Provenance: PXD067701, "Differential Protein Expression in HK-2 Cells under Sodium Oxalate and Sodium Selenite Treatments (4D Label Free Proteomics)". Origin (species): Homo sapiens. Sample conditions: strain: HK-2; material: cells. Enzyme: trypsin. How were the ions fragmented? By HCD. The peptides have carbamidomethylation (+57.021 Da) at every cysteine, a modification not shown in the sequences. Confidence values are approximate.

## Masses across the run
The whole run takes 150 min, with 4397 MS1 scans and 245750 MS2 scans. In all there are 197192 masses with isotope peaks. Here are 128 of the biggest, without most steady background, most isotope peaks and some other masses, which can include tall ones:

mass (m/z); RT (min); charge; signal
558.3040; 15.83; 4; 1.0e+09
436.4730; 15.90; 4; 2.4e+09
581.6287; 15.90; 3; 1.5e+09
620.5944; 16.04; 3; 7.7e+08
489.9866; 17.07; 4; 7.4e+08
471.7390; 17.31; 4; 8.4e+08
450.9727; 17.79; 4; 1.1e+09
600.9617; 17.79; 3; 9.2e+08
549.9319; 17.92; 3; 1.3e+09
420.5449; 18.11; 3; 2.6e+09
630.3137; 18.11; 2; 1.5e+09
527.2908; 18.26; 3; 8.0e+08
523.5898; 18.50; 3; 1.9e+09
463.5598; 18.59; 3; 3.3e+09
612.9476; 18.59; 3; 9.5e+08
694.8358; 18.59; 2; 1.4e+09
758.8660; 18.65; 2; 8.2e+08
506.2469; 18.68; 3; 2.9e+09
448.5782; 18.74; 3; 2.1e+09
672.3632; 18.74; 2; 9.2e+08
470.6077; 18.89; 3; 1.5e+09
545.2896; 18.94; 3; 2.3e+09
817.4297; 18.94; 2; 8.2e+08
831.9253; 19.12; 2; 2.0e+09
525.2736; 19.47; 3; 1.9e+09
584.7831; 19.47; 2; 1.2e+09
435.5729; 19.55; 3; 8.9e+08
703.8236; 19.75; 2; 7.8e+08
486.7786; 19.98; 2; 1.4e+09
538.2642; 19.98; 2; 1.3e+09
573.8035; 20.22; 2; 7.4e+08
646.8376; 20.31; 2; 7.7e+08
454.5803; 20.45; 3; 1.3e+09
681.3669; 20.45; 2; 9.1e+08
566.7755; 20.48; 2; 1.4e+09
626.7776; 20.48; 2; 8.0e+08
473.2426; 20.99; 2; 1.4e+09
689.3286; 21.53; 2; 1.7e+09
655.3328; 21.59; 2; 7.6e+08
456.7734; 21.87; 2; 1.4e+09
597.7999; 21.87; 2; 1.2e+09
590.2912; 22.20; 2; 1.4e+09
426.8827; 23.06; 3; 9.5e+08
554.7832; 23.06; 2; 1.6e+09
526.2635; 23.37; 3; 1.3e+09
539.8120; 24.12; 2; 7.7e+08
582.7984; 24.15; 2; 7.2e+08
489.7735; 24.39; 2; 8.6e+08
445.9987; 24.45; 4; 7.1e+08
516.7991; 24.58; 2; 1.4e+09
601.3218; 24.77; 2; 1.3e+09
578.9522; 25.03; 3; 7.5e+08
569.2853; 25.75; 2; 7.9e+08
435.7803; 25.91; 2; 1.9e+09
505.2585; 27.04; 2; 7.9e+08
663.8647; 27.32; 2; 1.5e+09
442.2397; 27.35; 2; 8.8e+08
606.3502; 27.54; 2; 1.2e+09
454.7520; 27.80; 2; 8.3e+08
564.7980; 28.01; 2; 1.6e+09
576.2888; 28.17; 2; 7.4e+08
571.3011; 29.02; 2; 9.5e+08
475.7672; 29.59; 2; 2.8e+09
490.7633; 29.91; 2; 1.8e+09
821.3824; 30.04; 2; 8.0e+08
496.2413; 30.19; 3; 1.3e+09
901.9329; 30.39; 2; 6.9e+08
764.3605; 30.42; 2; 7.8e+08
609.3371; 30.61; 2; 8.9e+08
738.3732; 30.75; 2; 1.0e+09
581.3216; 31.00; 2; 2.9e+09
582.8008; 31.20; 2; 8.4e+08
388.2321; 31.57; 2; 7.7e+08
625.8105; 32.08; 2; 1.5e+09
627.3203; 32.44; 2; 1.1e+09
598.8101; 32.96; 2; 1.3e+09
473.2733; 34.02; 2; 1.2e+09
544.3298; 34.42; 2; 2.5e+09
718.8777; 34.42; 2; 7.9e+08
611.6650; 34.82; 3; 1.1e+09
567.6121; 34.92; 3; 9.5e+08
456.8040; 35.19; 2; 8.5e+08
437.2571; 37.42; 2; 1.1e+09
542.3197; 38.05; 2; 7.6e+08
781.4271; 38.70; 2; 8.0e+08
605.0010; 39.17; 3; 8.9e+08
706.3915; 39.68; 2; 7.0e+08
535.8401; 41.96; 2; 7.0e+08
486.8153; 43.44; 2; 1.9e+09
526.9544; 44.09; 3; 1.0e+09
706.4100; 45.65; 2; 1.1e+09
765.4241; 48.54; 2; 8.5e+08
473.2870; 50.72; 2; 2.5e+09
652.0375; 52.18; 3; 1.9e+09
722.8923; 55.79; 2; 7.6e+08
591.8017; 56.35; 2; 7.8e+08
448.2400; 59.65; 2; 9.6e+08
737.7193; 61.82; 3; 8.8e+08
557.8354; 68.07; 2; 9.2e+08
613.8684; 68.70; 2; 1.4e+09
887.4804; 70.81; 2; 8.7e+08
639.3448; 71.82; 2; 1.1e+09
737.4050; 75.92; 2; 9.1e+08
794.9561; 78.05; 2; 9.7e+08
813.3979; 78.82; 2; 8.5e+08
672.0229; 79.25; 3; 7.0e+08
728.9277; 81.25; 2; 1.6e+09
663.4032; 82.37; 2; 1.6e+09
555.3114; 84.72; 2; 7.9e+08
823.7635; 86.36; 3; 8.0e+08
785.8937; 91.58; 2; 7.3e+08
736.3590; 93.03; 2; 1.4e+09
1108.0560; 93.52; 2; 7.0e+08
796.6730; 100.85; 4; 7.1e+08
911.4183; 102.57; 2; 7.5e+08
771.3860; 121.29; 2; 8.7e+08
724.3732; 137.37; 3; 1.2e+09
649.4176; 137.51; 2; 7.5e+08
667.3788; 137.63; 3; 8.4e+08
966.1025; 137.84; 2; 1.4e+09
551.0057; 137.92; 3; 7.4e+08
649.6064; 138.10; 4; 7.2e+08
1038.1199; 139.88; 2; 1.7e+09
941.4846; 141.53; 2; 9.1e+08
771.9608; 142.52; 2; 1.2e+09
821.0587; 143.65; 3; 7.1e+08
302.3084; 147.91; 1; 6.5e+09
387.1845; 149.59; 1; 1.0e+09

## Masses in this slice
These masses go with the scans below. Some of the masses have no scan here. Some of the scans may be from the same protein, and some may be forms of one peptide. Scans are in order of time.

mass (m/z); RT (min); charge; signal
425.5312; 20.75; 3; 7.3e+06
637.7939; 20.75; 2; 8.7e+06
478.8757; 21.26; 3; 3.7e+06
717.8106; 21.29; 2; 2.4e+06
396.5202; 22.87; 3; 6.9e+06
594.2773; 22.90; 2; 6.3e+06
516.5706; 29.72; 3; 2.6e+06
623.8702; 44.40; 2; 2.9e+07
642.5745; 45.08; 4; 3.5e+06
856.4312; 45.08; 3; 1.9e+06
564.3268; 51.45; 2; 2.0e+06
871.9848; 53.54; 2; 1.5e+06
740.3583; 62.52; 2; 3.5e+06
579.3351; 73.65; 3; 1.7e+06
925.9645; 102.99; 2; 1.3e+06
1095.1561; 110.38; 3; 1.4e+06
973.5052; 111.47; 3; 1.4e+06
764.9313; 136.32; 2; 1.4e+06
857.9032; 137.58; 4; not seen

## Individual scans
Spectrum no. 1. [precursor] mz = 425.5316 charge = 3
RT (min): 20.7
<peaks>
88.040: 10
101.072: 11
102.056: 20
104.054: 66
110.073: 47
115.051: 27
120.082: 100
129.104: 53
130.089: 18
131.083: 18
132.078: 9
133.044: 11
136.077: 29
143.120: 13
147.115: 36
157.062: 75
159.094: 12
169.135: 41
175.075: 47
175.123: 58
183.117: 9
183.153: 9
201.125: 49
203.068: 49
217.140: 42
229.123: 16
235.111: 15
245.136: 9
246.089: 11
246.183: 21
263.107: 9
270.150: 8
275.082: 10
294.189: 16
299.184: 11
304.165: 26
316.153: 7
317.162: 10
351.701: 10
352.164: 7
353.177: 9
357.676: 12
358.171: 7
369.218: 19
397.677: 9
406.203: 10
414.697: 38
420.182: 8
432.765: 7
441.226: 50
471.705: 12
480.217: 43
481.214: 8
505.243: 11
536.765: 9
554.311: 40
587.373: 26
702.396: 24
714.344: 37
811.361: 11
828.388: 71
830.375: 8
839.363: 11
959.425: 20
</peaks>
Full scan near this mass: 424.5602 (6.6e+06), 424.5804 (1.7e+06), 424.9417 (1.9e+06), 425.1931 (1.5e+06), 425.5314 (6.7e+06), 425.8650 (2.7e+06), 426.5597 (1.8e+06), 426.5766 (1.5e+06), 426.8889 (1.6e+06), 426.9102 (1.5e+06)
Labelled peaks: Imm-D = 88.040; Imm-E = 102.056; Imm-M = 104.054; Imm-H = 110.073; Imm-C(cam) = 133.044; a2 = 175.075; y1 = 175.123; b2 = 203.068; y2 = 304.165; b3 = 316.153; y5++ = 357.676; y6++ = 414.697; y3 = 441.226; y7-NH3++ = 471.705; y7++ = 480.217; y8++ = 536.765; y4 = 554.311; y5 = 714.344; y6-NH3 = 811.361; y6 = 828.388; y7 = 959.425
Peptide call: SDLMNCLHER (99%)
Protein: Protein kinase C and casein kinase substrate in neurons protein 2 (PACSIN2, Q9UNF0)

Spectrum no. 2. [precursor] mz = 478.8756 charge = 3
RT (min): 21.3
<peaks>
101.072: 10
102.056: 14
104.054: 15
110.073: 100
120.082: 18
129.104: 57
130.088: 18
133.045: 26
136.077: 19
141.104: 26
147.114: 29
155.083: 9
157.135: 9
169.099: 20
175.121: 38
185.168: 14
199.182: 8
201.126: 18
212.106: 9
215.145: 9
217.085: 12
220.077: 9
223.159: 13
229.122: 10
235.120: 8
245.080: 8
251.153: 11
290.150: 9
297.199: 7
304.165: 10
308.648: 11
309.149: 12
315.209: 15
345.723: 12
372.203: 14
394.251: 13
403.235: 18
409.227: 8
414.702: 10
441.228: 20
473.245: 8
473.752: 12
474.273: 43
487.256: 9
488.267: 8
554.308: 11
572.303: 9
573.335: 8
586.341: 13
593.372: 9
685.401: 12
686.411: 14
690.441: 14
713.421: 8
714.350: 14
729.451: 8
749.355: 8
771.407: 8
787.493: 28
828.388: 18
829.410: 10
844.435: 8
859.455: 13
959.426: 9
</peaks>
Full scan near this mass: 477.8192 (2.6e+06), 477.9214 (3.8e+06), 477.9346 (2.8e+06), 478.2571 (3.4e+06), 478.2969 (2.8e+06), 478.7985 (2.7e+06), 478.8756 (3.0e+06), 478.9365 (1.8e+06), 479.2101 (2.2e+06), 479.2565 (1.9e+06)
Compared with scan 1, this peptide measures about 160.03 Da heavier. Recurring here: scan 1's y1, y2, y3, y4, y5, y6, y6++ and y7.
Labelled peaks: Imm-E = 102.056; Imm-M = 104.054; Imm-H = 110.073; a1 = 133.045; y1 = 175.121; a2 = 220.077; y2 = 304.165; y6++ = 414.702; y3 = 441.228; y4 = 554.308; y5 = 714.350; y6 = 828.388; y7 = 959.426
Peptide call: CSDLMNCLHER (95%)
Protein: Protein kinase C and casein kinase substrate in neurons protein 2 (PACSIN2, Q9UNF0)

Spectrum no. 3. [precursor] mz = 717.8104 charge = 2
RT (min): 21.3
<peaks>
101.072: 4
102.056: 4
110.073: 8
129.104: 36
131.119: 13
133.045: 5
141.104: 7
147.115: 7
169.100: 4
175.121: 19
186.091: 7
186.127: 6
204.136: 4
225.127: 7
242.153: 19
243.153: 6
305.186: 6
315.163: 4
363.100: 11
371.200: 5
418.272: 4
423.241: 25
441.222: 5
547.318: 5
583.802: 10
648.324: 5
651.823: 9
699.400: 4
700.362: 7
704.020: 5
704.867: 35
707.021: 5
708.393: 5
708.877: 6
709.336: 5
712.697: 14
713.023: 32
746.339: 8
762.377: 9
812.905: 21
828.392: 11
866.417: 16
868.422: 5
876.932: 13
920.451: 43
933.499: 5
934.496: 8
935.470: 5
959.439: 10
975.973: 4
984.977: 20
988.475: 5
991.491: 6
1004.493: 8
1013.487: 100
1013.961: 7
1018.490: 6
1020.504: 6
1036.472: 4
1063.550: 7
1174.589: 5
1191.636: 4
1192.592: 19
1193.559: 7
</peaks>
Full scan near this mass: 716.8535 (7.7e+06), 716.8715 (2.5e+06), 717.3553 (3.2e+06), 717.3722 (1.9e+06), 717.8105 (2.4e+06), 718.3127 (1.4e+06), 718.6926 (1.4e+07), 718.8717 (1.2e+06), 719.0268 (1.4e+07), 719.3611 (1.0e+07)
Labelled peaks: no assignments
Peptide call: no confident match

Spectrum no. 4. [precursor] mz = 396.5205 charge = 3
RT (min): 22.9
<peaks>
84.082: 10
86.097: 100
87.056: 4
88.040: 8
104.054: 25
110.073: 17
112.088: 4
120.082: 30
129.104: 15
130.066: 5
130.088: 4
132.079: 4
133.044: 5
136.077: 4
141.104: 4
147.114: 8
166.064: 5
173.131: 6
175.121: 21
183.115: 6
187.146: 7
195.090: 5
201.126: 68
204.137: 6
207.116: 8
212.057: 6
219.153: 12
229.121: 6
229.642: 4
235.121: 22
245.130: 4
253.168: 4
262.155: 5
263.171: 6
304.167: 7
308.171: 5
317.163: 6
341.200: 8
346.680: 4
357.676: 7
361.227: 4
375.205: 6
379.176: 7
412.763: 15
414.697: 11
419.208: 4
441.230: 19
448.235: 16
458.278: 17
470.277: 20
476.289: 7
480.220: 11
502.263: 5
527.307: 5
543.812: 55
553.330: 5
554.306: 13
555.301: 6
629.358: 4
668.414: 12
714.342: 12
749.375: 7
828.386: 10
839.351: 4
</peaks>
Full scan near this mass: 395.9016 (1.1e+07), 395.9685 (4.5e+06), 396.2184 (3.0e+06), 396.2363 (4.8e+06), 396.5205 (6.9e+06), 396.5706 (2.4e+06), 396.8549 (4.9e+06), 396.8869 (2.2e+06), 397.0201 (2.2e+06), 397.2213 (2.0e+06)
Relative to scan 1, this peptide measures about 87.03 Da lighter. Recurring here: scan 1's y2, y3, y4, y5, y5++, y6, y6++ and y7++. Shifted by that mass: scan 1's b3 to 229.121 (b2 here).
Labelled peaks: Imm-L/I = 86.097; Imm-N = 87.056; a1 = 88.040; Imm-M = 104.054; Imm-H = 110.073; Imm-R-NH3 = 112.088; Imm-C(cam) = 133.044; y1 = 175.121; a2 = 201.126; b2 = 229.121; y2 = 304.167; y5++ = 357.676; y6++ = 414.697; y3 = 441.230; y7++ = 480.220; y4 = 554.306; y5 = 714.342; y6 = 828.386
Peptide call: DLMNCLHER (99%)
Protein: Protein kinase C and casein kinase substrate in neurons protein 2 (PACSIN2, Q9UNF0)

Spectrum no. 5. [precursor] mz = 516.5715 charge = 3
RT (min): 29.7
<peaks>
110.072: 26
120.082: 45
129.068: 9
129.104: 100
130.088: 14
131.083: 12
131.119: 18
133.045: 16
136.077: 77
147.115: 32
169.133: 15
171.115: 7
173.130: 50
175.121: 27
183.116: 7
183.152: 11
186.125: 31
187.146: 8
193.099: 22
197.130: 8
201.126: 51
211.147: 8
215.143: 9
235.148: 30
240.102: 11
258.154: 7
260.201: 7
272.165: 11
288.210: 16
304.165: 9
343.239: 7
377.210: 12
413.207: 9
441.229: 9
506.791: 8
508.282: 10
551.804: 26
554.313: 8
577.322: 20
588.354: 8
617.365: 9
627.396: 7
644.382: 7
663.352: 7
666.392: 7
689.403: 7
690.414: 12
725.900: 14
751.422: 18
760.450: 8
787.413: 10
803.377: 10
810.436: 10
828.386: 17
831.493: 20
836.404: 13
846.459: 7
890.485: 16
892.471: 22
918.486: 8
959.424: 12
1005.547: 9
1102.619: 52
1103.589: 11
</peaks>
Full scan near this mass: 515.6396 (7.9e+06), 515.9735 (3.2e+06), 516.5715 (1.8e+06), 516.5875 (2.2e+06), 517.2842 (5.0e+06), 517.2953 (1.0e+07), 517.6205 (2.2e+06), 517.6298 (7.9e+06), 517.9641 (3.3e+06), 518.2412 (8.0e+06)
Compared with scan 2, this peptide measures about 113.09 Da heavier. Recurring here: that scan's y1, y2, y3, y4, y6 and y7.
Labelled peaks: Imm-H = 110.072; Imm-C(cam) = 133.045; y1 = 175.121; y2 = 304.165; y3 = 441.229; y4 = 554.313; y6 = 828.386; y7 = 959.424
Peptide call: LCSDLMNCLHER (90%)
Protein: Protein kinase C and casein kinase substrate in neurons protein 2 (PACSIN2, Q9UNF0)

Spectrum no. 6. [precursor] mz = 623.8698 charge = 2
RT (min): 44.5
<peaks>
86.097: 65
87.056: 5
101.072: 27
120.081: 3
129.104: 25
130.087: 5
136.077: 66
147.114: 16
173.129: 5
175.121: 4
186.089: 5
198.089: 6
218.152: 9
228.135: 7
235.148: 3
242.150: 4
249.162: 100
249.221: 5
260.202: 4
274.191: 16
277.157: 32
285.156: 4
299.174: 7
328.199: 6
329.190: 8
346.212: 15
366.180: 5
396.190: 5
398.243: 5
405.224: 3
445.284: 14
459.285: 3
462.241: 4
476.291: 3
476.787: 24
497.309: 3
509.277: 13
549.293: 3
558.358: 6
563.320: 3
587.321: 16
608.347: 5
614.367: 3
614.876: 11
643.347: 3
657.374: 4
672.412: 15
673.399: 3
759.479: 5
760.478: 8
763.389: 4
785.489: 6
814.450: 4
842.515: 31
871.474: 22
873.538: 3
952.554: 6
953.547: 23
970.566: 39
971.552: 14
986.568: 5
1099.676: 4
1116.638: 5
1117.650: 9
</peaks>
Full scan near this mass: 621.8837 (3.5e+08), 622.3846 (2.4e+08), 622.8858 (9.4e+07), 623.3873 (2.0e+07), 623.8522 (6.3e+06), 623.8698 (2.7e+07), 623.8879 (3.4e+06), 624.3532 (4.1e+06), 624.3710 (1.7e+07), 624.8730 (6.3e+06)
Labelled peaks: Imm-L/I = 86.097; Imm-N = 87.056; Imm-Q = 101.072; y1-H2O = 129.104; y1-NH3 = 130.087; Imm-Y = 136.077; y1 = 147.114; internal QG = 186.089; y2 = 218.152; internal IN = 228.135; internal IQ = 242.150; a2 = 249.162; b2 = 277.157; internal GIN = 285.156; internal IQG = 299.174; y6-NH3++ = 328.199; y3-NH3 = 329.190; y3 = 346.212; internal GINL = 398.243; b3 = 405.224; y4 = 445.284; b4 = 462.241; y5 = 558.358; y6 = 672.412; y7 = 785.489; y8 = 842.515; y9-NH3 = 953.547; y9 = 970.566
Peptide call: YIQGINLVQAK (99%)
Protein: Large ribosomal subunit protein bL12m (MRPL12, P52815)

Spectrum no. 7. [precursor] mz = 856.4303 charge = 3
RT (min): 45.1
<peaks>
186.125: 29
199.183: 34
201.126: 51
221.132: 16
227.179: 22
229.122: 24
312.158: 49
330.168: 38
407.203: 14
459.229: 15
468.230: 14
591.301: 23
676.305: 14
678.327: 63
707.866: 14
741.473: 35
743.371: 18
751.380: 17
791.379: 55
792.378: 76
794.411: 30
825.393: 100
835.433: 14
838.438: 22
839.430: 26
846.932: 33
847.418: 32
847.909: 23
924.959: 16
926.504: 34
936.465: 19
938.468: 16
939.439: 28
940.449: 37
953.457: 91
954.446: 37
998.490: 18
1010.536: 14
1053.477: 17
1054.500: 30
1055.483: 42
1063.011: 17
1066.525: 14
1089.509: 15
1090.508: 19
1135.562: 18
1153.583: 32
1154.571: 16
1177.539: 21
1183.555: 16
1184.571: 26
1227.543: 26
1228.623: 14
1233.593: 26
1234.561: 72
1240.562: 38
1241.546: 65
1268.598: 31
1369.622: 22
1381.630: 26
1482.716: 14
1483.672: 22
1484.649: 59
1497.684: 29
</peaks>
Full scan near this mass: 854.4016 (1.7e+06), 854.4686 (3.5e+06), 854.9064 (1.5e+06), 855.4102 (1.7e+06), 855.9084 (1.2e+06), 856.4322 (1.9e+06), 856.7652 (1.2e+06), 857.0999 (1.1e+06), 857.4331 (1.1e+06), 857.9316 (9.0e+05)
Labelled peaks: b2 = 201.126; b3-H2O = 312.158; b3 = 330.168; y4-H2O = 459.229; y8-H2O++ = 468.230; y5 = 591.301; y6 = 678.327; b13++ = 751.380; y7 = 825.393; y15-H2O++ = 847.418; y15-NH3++ = 847.909; y16++ = 924.959; b16-H2O++ = 936.465; y8 = 953.457; y17++ = 998.490; b9-H2O = 1054.500; y18++ = 1063.011; y9 = 1066.525; y10-H2O = 1135.562; y10 = 1153.583; y11 = 1268.598
Peptide call: ISELEFHTDKVDSIQFSNTSNR (90%)
Protein: PH-interacting protein (PHIP, Q8WWQ0)

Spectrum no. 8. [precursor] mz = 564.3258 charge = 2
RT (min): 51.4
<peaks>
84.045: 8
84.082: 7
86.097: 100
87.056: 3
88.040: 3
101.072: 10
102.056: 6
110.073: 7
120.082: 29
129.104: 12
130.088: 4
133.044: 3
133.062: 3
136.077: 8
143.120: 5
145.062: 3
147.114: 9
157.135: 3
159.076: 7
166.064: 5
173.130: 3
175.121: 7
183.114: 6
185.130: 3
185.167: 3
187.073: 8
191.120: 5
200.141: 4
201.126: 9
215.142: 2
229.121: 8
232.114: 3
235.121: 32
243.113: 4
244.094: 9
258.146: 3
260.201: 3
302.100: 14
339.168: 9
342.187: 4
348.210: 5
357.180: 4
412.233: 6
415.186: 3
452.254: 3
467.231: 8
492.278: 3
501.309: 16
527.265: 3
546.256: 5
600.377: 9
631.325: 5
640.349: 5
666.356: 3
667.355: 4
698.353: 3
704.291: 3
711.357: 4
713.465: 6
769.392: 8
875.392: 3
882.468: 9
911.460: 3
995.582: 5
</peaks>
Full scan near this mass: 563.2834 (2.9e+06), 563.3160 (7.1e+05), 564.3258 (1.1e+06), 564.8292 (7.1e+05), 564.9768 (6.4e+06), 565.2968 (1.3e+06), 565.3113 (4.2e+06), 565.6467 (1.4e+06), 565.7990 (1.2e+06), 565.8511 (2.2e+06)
Labelled peaks: Imm-K-NH3 = 84.082; Imm-L/I = 86.097; a1 = 88.040; y1-H2O = 129.104; y1-NH3 = 130.088; y1 = 147.114; a2 = 159.076; b2 = 187.073; internal ASV = 258.146; b3 = 302.100; b4 = 415.186; y5 = 501.309; y6 = 600.377; y7 = 713.465; b9 = 882.468; y10-NH3 = 995.582
Peptide call: DADLLVPASVK (99%)
Protein: PH-interacting protein (PHIP, Q8WWQ0)

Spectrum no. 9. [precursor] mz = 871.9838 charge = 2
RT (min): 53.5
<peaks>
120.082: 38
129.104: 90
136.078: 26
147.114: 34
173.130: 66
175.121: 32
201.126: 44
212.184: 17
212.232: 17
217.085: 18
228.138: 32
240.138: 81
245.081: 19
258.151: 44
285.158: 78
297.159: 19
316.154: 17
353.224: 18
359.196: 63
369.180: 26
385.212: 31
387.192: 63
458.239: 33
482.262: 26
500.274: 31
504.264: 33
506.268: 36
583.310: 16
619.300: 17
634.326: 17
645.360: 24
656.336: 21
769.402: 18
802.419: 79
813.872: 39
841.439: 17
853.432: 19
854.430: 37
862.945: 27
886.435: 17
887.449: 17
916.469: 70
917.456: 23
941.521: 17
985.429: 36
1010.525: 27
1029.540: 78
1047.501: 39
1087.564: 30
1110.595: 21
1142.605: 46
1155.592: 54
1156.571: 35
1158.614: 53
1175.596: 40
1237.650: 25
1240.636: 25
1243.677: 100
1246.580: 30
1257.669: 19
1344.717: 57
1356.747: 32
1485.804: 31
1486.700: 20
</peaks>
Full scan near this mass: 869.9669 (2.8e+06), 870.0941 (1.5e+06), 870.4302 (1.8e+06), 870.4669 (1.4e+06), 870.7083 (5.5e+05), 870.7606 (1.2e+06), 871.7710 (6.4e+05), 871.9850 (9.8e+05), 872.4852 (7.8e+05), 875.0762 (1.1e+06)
Labelled peaks: Imm-F = 120.082; y1-H2O = 129.104; y1 = 147.114; b2-H2O = 240.138; b2 = 258.151; internal PAQ = 297.159; y3 = 359.196; b3-H2O = 369.180; b3 = 387.192; b4-H2O = 482.262; b4 = 500.274; y4 = 506.268; b5-H2O = 583.310; y5 = 634.326; y7 = 802.419; y8 = 916.469; b8 = 941.521; y9 = 1029.540; y10 = 1142.605; y11 = 1243.677; y12 = 1356.747; y13 = 1485.804
Peptide call: EKEITIINPAQFPDK (99%)
Protein: Translation factor GUF1, mitochondrial (GUF1, Q8N442)

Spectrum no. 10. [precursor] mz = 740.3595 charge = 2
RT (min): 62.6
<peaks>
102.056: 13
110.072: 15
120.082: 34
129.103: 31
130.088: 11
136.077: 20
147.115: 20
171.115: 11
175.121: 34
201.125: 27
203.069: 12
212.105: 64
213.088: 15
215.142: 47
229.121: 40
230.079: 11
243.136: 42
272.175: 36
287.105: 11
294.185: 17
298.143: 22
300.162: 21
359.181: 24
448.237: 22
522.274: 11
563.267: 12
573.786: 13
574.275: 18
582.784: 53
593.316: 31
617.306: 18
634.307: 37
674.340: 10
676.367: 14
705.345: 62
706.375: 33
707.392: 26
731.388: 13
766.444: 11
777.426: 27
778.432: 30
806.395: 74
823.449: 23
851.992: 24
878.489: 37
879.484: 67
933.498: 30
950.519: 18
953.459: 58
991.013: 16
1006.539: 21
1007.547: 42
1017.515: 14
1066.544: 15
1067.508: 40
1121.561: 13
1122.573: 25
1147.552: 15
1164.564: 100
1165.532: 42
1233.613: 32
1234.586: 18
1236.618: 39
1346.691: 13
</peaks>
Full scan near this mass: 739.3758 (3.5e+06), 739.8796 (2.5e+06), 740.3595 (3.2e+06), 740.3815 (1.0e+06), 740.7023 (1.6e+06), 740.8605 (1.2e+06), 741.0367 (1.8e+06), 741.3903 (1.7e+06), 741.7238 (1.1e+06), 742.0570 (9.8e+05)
Labelled peaks: Imm-F = 120.082; y1 = 175.121; b2 = 203.069; b3-H2O = 298.143; y3 = 448.237; y4 = 563.267; y10-H2O++ = 573.786; y10-NH3++ = 574.275; y10++ = 582.784; y5 = 634.307; y12-NH3++ = 674.340; y6 = 705.345; y7 = 806.395; y8 = 953.459; y9 = 1067.508; y10-NH3 = 1147.552; y10 = 1164.564
Peptide call: DSLPNFTAADCLR (99%)
Protein: Protein FAM91A1 (FAM91A1, Q658Y4)

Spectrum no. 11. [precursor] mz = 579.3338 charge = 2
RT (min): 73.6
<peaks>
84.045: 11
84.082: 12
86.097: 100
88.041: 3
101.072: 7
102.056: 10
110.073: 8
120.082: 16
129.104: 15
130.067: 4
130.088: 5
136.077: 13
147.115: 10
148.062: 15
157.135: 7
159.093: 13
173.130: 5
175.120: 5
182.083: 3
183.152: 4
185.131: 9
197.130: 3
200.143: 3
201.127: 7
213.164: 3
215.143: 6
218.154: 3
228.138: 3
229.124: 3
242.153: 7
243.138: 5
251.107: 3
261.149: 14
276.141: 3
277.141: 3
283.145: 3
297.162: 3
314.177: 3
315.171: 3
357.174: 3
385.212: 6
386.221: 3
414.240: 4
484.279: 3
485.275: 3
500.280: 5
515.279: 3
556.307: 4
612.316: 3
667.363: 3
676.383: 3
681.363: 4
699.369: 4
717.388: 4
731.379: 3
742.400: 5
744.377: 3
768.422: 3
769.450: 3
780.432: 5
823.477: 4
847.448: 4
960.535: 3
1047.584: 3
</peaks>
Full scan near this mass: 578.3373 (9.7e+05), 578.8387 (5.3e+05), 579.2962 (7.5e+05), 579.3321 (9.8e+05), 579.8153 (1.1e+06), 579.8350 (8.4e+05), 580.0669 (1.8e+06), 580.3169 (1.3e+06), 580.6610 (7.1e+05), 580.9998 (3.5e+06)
Labelled peaks: Imm-E-H2O = 84.045; Imm-L/I = 86.097; Imm-E = 102.056; y1 = 148.062; a2 = 157.135; b2 = 185.131; internal AVG = 228.138; y2-H2O = 243.138; y2 = 261.149; b3 = 314.177; internal VGGT = 315.171; b4 = 385.212; b5 = 484.279; b8-H2O = 681.363; b8 = 699.369; b9-H2O = 780.432
Peptide call: ALEAVGGTVVLE (99%)
Protein: Large ribosomal subunit protein bL12m (MRPL12, P52815)

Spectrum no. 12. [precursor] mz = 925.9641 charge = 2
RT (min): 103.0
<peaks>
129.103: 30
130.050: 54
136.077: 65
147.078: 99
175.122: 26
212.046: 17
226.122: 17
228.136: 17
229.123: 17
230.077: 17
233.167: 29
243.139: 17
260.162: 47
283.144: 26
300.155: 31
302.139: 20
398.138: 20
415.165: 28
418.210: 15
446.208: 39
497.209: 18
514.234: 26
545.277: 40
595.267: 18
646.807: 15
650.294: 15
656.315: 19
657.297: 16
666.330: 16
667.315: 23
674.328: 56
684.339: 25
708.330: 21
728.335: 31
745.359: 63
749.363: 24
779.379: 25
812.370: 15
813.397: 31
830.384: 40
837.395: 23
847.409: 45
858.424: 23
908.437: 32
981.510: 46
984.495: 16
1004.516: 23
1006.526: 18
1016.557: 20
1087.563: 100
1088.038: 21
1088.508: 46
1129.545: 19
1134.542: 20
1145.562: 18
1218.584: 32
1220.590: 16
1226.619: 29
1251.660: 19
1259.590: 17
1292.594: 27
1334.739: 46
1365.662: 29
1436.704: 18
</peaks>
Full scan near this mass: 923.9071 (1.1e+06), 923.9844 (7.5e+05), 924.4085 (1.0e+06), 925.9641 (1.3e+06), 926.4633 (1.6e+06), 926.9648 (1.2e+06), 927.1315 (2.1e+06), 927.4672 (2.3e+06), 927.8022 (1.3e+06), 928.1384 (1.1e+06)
Labelled peaks: y1-NH3 = 130.050; Imm-Y = 136.077; y1 = 147.078; b2 = 230.077; y2-NH3 = 243.139; y2 = 260.162; internal PAN = 283.144; b4-NH3 = 398.138; b4 = 415.165; internal YPAN = 446.208; b5-NH3 = 497.209; b5 = 514.234; internal PANYV = 545.277; b7-H2O = 666.330; b7-NH3 = 667.315; b7 = 684.339; b8-NH3 = 830.384; b8 = 847.409; y9 = 1004.516; b11 = 1129.545; b12 = 1292.594
Peptide call: DNGQVGLYPANYVEAIQ (99%)
Protein: Protein kinase C and casein kinase substrate in neurons protein 2 (PACSIN2, Q9UNF0)

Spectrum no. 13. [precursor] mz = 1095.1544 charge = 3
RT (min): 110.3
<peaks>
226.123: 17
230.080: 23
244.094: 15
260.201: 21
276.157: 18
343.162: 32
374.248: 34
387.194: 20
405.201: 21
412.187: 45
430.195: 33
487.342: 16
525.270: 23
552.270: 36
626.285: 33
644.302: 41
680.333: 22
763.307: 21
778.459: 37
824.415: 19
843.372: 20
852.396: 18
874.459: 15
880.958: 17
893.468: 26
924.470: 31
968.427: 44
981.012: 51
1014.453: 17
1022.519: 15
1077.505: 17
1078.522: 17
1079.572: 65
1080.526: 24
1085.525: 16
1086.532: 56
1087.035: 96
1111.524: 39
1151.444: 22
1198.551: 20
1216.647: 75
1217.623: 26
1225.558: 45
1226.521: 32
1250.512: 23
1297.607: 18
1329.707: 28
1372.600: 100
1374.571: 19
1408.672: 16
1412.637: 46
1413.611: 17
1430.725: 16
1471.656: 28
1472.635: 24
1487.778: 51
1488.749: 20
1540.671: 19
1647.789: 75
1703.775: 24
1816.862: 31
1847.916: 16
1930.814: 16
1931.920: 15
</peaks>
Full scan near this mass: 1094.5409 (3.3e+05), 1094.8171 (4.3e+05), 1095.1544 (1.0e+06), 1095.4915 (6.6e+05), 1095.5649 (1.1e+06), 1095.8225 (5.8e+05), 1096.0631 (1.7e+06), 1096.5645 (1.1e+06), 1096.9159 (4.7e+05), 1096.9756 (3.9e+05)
Labelled peaks: y2 = 276.157; y3-H2O = 387.194; y3 = 405.201; y4 = 552.270; b6-H2O = 626.285; b6 = 644.302; y5 = 680.333; b8-NH3 = 852.396; y7 = 968.427; b9-H2O = 1014.453; y10 = 1372.600; y11 = 1471.656
Peptide call: ELDQGTPQYMENM[Oxidation]EQVFEQCQQFEEK at M+2 (50%); alternatively ELDQGTPQYM[Oxidation]ENMEQVFEQCQQFEEK at M+2 (35%); alternatively another sequence or form (15%)
The doubt is over which residue is modified.
Protein: Protein kinase C and casein kinase substrate in neurons protein 2 (PACSIN2, Q9UNF0)

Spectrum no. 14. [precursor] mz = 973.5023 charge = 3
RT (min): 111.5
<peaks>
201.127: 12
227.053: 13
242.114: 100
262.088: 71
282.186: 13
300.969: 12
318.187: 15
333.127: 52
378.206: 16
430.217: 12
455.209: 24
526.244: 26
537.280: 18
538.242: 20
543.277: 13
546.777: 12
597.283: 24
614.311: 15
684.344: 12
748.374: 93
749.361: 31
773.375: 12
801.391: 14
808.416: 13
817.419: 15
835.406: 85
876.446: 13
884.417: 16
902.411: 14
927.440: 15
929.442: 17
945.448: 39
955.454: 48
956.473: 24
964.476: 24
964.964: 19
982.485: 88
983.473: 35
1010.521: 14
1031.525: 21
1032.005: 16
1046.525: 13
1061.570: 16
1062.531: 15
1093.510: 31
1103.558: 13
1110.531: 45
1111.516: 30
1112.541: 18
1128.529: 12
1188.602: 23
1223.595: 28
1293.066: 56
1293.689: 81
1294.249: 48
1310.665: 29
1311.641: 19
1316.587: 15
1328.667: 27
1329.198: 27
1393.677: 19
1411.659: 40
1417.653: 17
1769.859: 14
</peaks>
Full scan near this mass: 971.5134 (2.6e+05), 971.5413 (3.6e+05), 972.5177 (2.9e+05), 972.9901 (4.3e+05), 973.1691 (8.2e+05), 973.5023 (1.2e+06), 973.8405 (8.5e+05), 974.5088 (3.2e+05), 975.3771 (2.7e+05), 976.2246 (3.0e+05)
Labelled peaks: internal SI = 201.127; b2 = 262.088; internal APL = 282.186; b3 = 333.127; y4 = 378.206; y5 = 538.242; b6 = 614.311; y7 = 748.374; y8 = 835.406; y17-H2O++ = 876.446; y18-NH3++ = 945.448; y9-H2O = 964.476; y9 = 982.485; y10-NH3 = 1093.510; y21++ = 1103.558; y10 = 1110.531; y23++ = 1188.602; y11 = 1223.595; y25++ = 1293.689; y12 = 1310.665; y26++ = 1329.198; y13-H2O = 1393.677; y17 = 1769.859
Peptide call: TCAPLAVLQ[Deamidated]GHSASITSLQFSPLCSGSK (50%); alternatively TCAPLAVLQGHSASITSLQ[Deamidated]FSPLCSGSK (15%); alternatively TCAPLAVLQGHSASITSLQFSPLCSGSK at M+1 (5%); alternatively another sequence or form (30%)
Protein: PH-interacting protein (PHIP, Q8WWQ0), if the peptide is right

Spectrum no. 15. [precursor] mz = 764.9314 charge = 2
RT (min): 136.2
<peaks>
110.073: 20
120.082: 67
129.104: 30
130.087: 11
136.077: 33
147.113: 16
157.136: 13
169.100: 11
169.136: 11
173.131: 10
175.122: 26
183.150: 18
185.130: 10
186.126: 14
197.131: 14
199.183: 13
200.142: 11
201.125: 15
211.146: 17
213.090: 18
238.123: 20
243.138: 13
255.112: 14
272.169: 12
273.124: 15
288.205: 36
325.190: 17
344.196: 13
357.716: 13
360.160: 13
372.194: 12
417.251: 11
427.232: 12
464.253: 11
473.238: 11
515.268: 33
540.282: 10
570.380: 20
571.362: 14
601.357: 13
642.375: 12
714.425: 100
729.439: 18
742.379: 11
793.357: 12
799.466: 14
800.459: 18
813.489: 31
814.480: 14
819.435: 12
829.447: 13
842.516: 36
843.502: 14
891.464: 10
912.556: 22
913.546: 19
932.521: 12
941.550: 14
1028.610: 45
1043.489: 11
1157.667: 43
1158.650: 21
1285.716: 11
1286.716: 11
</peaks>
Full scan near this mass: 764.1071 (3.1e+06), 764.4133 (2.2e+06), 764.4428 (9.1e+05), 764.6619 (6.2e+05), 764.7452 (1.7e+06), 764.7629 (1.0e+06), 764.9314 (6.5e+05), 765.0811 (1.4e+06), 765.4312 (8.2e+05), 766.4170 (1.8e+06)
Labelled peaks: y1 = 175.122; b3-H2O = 255.112; b3 = 273.124; a4 = 344.196; b4 = 372.194; y3 = 417.251; y5 = 601.357; y6 = 729.439; y7 = 842.516; y9 = 1028.610; y10 = 1157.667
Peptide call: GTNVESVLQAIIER (99%)
Protein: Translation factor GUF1, mitochondrial (GUF1, Q8N442)

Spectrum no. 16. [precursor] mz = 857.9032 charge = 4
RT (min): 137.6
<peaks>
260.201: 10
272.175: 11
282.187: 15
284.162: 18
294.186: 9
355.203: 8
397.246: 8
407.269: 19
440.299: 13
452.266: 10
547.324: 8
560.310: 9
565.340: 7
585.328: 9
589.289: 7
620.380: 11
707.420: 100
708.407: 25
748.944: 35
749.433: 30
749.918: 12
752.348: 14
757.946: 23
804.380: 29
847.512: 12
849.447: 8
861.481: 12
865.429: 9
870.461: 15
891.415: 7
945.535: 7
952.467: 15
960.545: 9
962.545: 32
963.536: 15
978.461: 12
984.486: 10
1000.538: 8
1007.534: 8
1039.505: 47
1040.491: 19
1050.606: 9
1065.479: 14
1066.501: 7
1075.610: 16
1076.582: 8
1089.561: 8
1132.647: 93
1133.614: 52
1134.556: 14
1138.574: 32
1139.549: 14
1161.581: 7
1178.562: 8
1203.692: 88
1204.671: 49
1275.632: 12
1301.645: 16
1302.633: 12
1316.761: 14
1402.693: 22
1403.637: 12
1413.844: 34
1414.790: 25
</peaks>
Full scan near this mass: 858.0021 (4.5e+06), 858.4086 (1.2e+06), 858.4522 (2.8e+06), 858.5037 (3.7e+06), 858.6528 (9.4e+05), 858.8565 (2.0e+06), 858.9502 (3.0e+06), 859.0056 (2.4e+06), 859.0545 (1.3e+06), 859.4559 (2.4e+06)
Labelled peaks: y2 = 260.201
Peptide call: SSWVMTCAYAPSGNFVACGGLDNICSIYSLK (60%); alternatively another sequence or form (40%)
Protein: Guanine nucleotide-binding protein G(I)/G(S)/G(T) subunit beta-2 (GNB2, P62879), if the peptide is right

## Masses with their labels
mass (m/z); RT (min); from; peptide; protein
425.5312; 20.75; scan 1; SDLMNCLHER; PACSIN2
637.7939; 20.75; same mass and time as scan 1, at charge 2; SDLMNCLHER; PACSIN2
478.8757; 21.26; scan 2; CSDLMNCLHER; PACSIN2
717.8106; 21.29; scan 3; unknown; -
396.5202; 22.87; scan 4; DLMNCLHER; PACSIN2
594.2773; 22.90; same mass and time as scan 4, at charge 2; DLMNCLHER; PACSIN2
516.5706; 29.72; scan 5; LCSDLMNCLHER; PACSIN2
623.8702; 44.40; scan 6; YIQGINLVQAK; MRPL12
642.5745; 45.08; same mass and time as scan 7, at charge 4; ISELEFHTDKVDSIQFSNTSNR; PHIP
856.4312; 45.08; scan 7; ISELEFHTDKVDSIQFSNTSNR; PHIP
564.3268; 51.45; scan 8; DADLLVPASVK; PHIP
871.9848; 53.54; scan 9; EKEITIINPAQFPDK; GUF1
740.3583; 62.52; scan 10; DSLPNFTAADCLR; FAM91A1
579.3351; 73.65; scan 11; ALEAVGGTVVLE; MRPL12
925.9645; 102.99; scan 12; DNGQVGLYPANYVEAIQ; PACSIN2
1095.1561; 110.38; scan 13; ELDQGTPQYMENM[Oxidation]EQVFEQCQQFEEK at M+2 (site uncertain); PACSIN2
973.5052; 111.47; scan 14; TCAPLAVLQ[Deamidated]GHSASITSLQFSPLCSGSK (uncertain); PHIP, if the peptide is right
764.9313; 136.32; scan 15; GTNVESVLQAIIER; GUF1
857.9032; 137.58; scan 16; SSWVMTCAYAPSGNFVACGGLDNICSIYSLK (uncertain); GNB2, if the peptide is right

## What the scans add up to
- Scans 1, 2, 4, 5, 12 and 13: 6 peptides of Protein kinase C and casein kinase substrate in neurons protein 2 (PACSIN2, Q9UNF0). These scans cover residues 37-48, 214-239 and 470-486 of its 486 residues.
- Scans 6 and 11: 2 peptides of Large ribosomal subunit protein bL12m (MRPL12, P52815). These scans cover residues 152-162 and 187-198 of its 198 residues.
- Scans 7 and 8: 2 peptides of PH-interacting protein (PHIP, Q8WWQ0). These scans cover residues 358-379 and 1726-1736 of its 1821 residues. Scan 14 may belong here too.
- Scans 9 and 15: 2 peptides of Translation factor GUF1, mitochondrial (GUF1, Q8N442). These scans cover residues 229-242 and 449-463 of its 669 residues.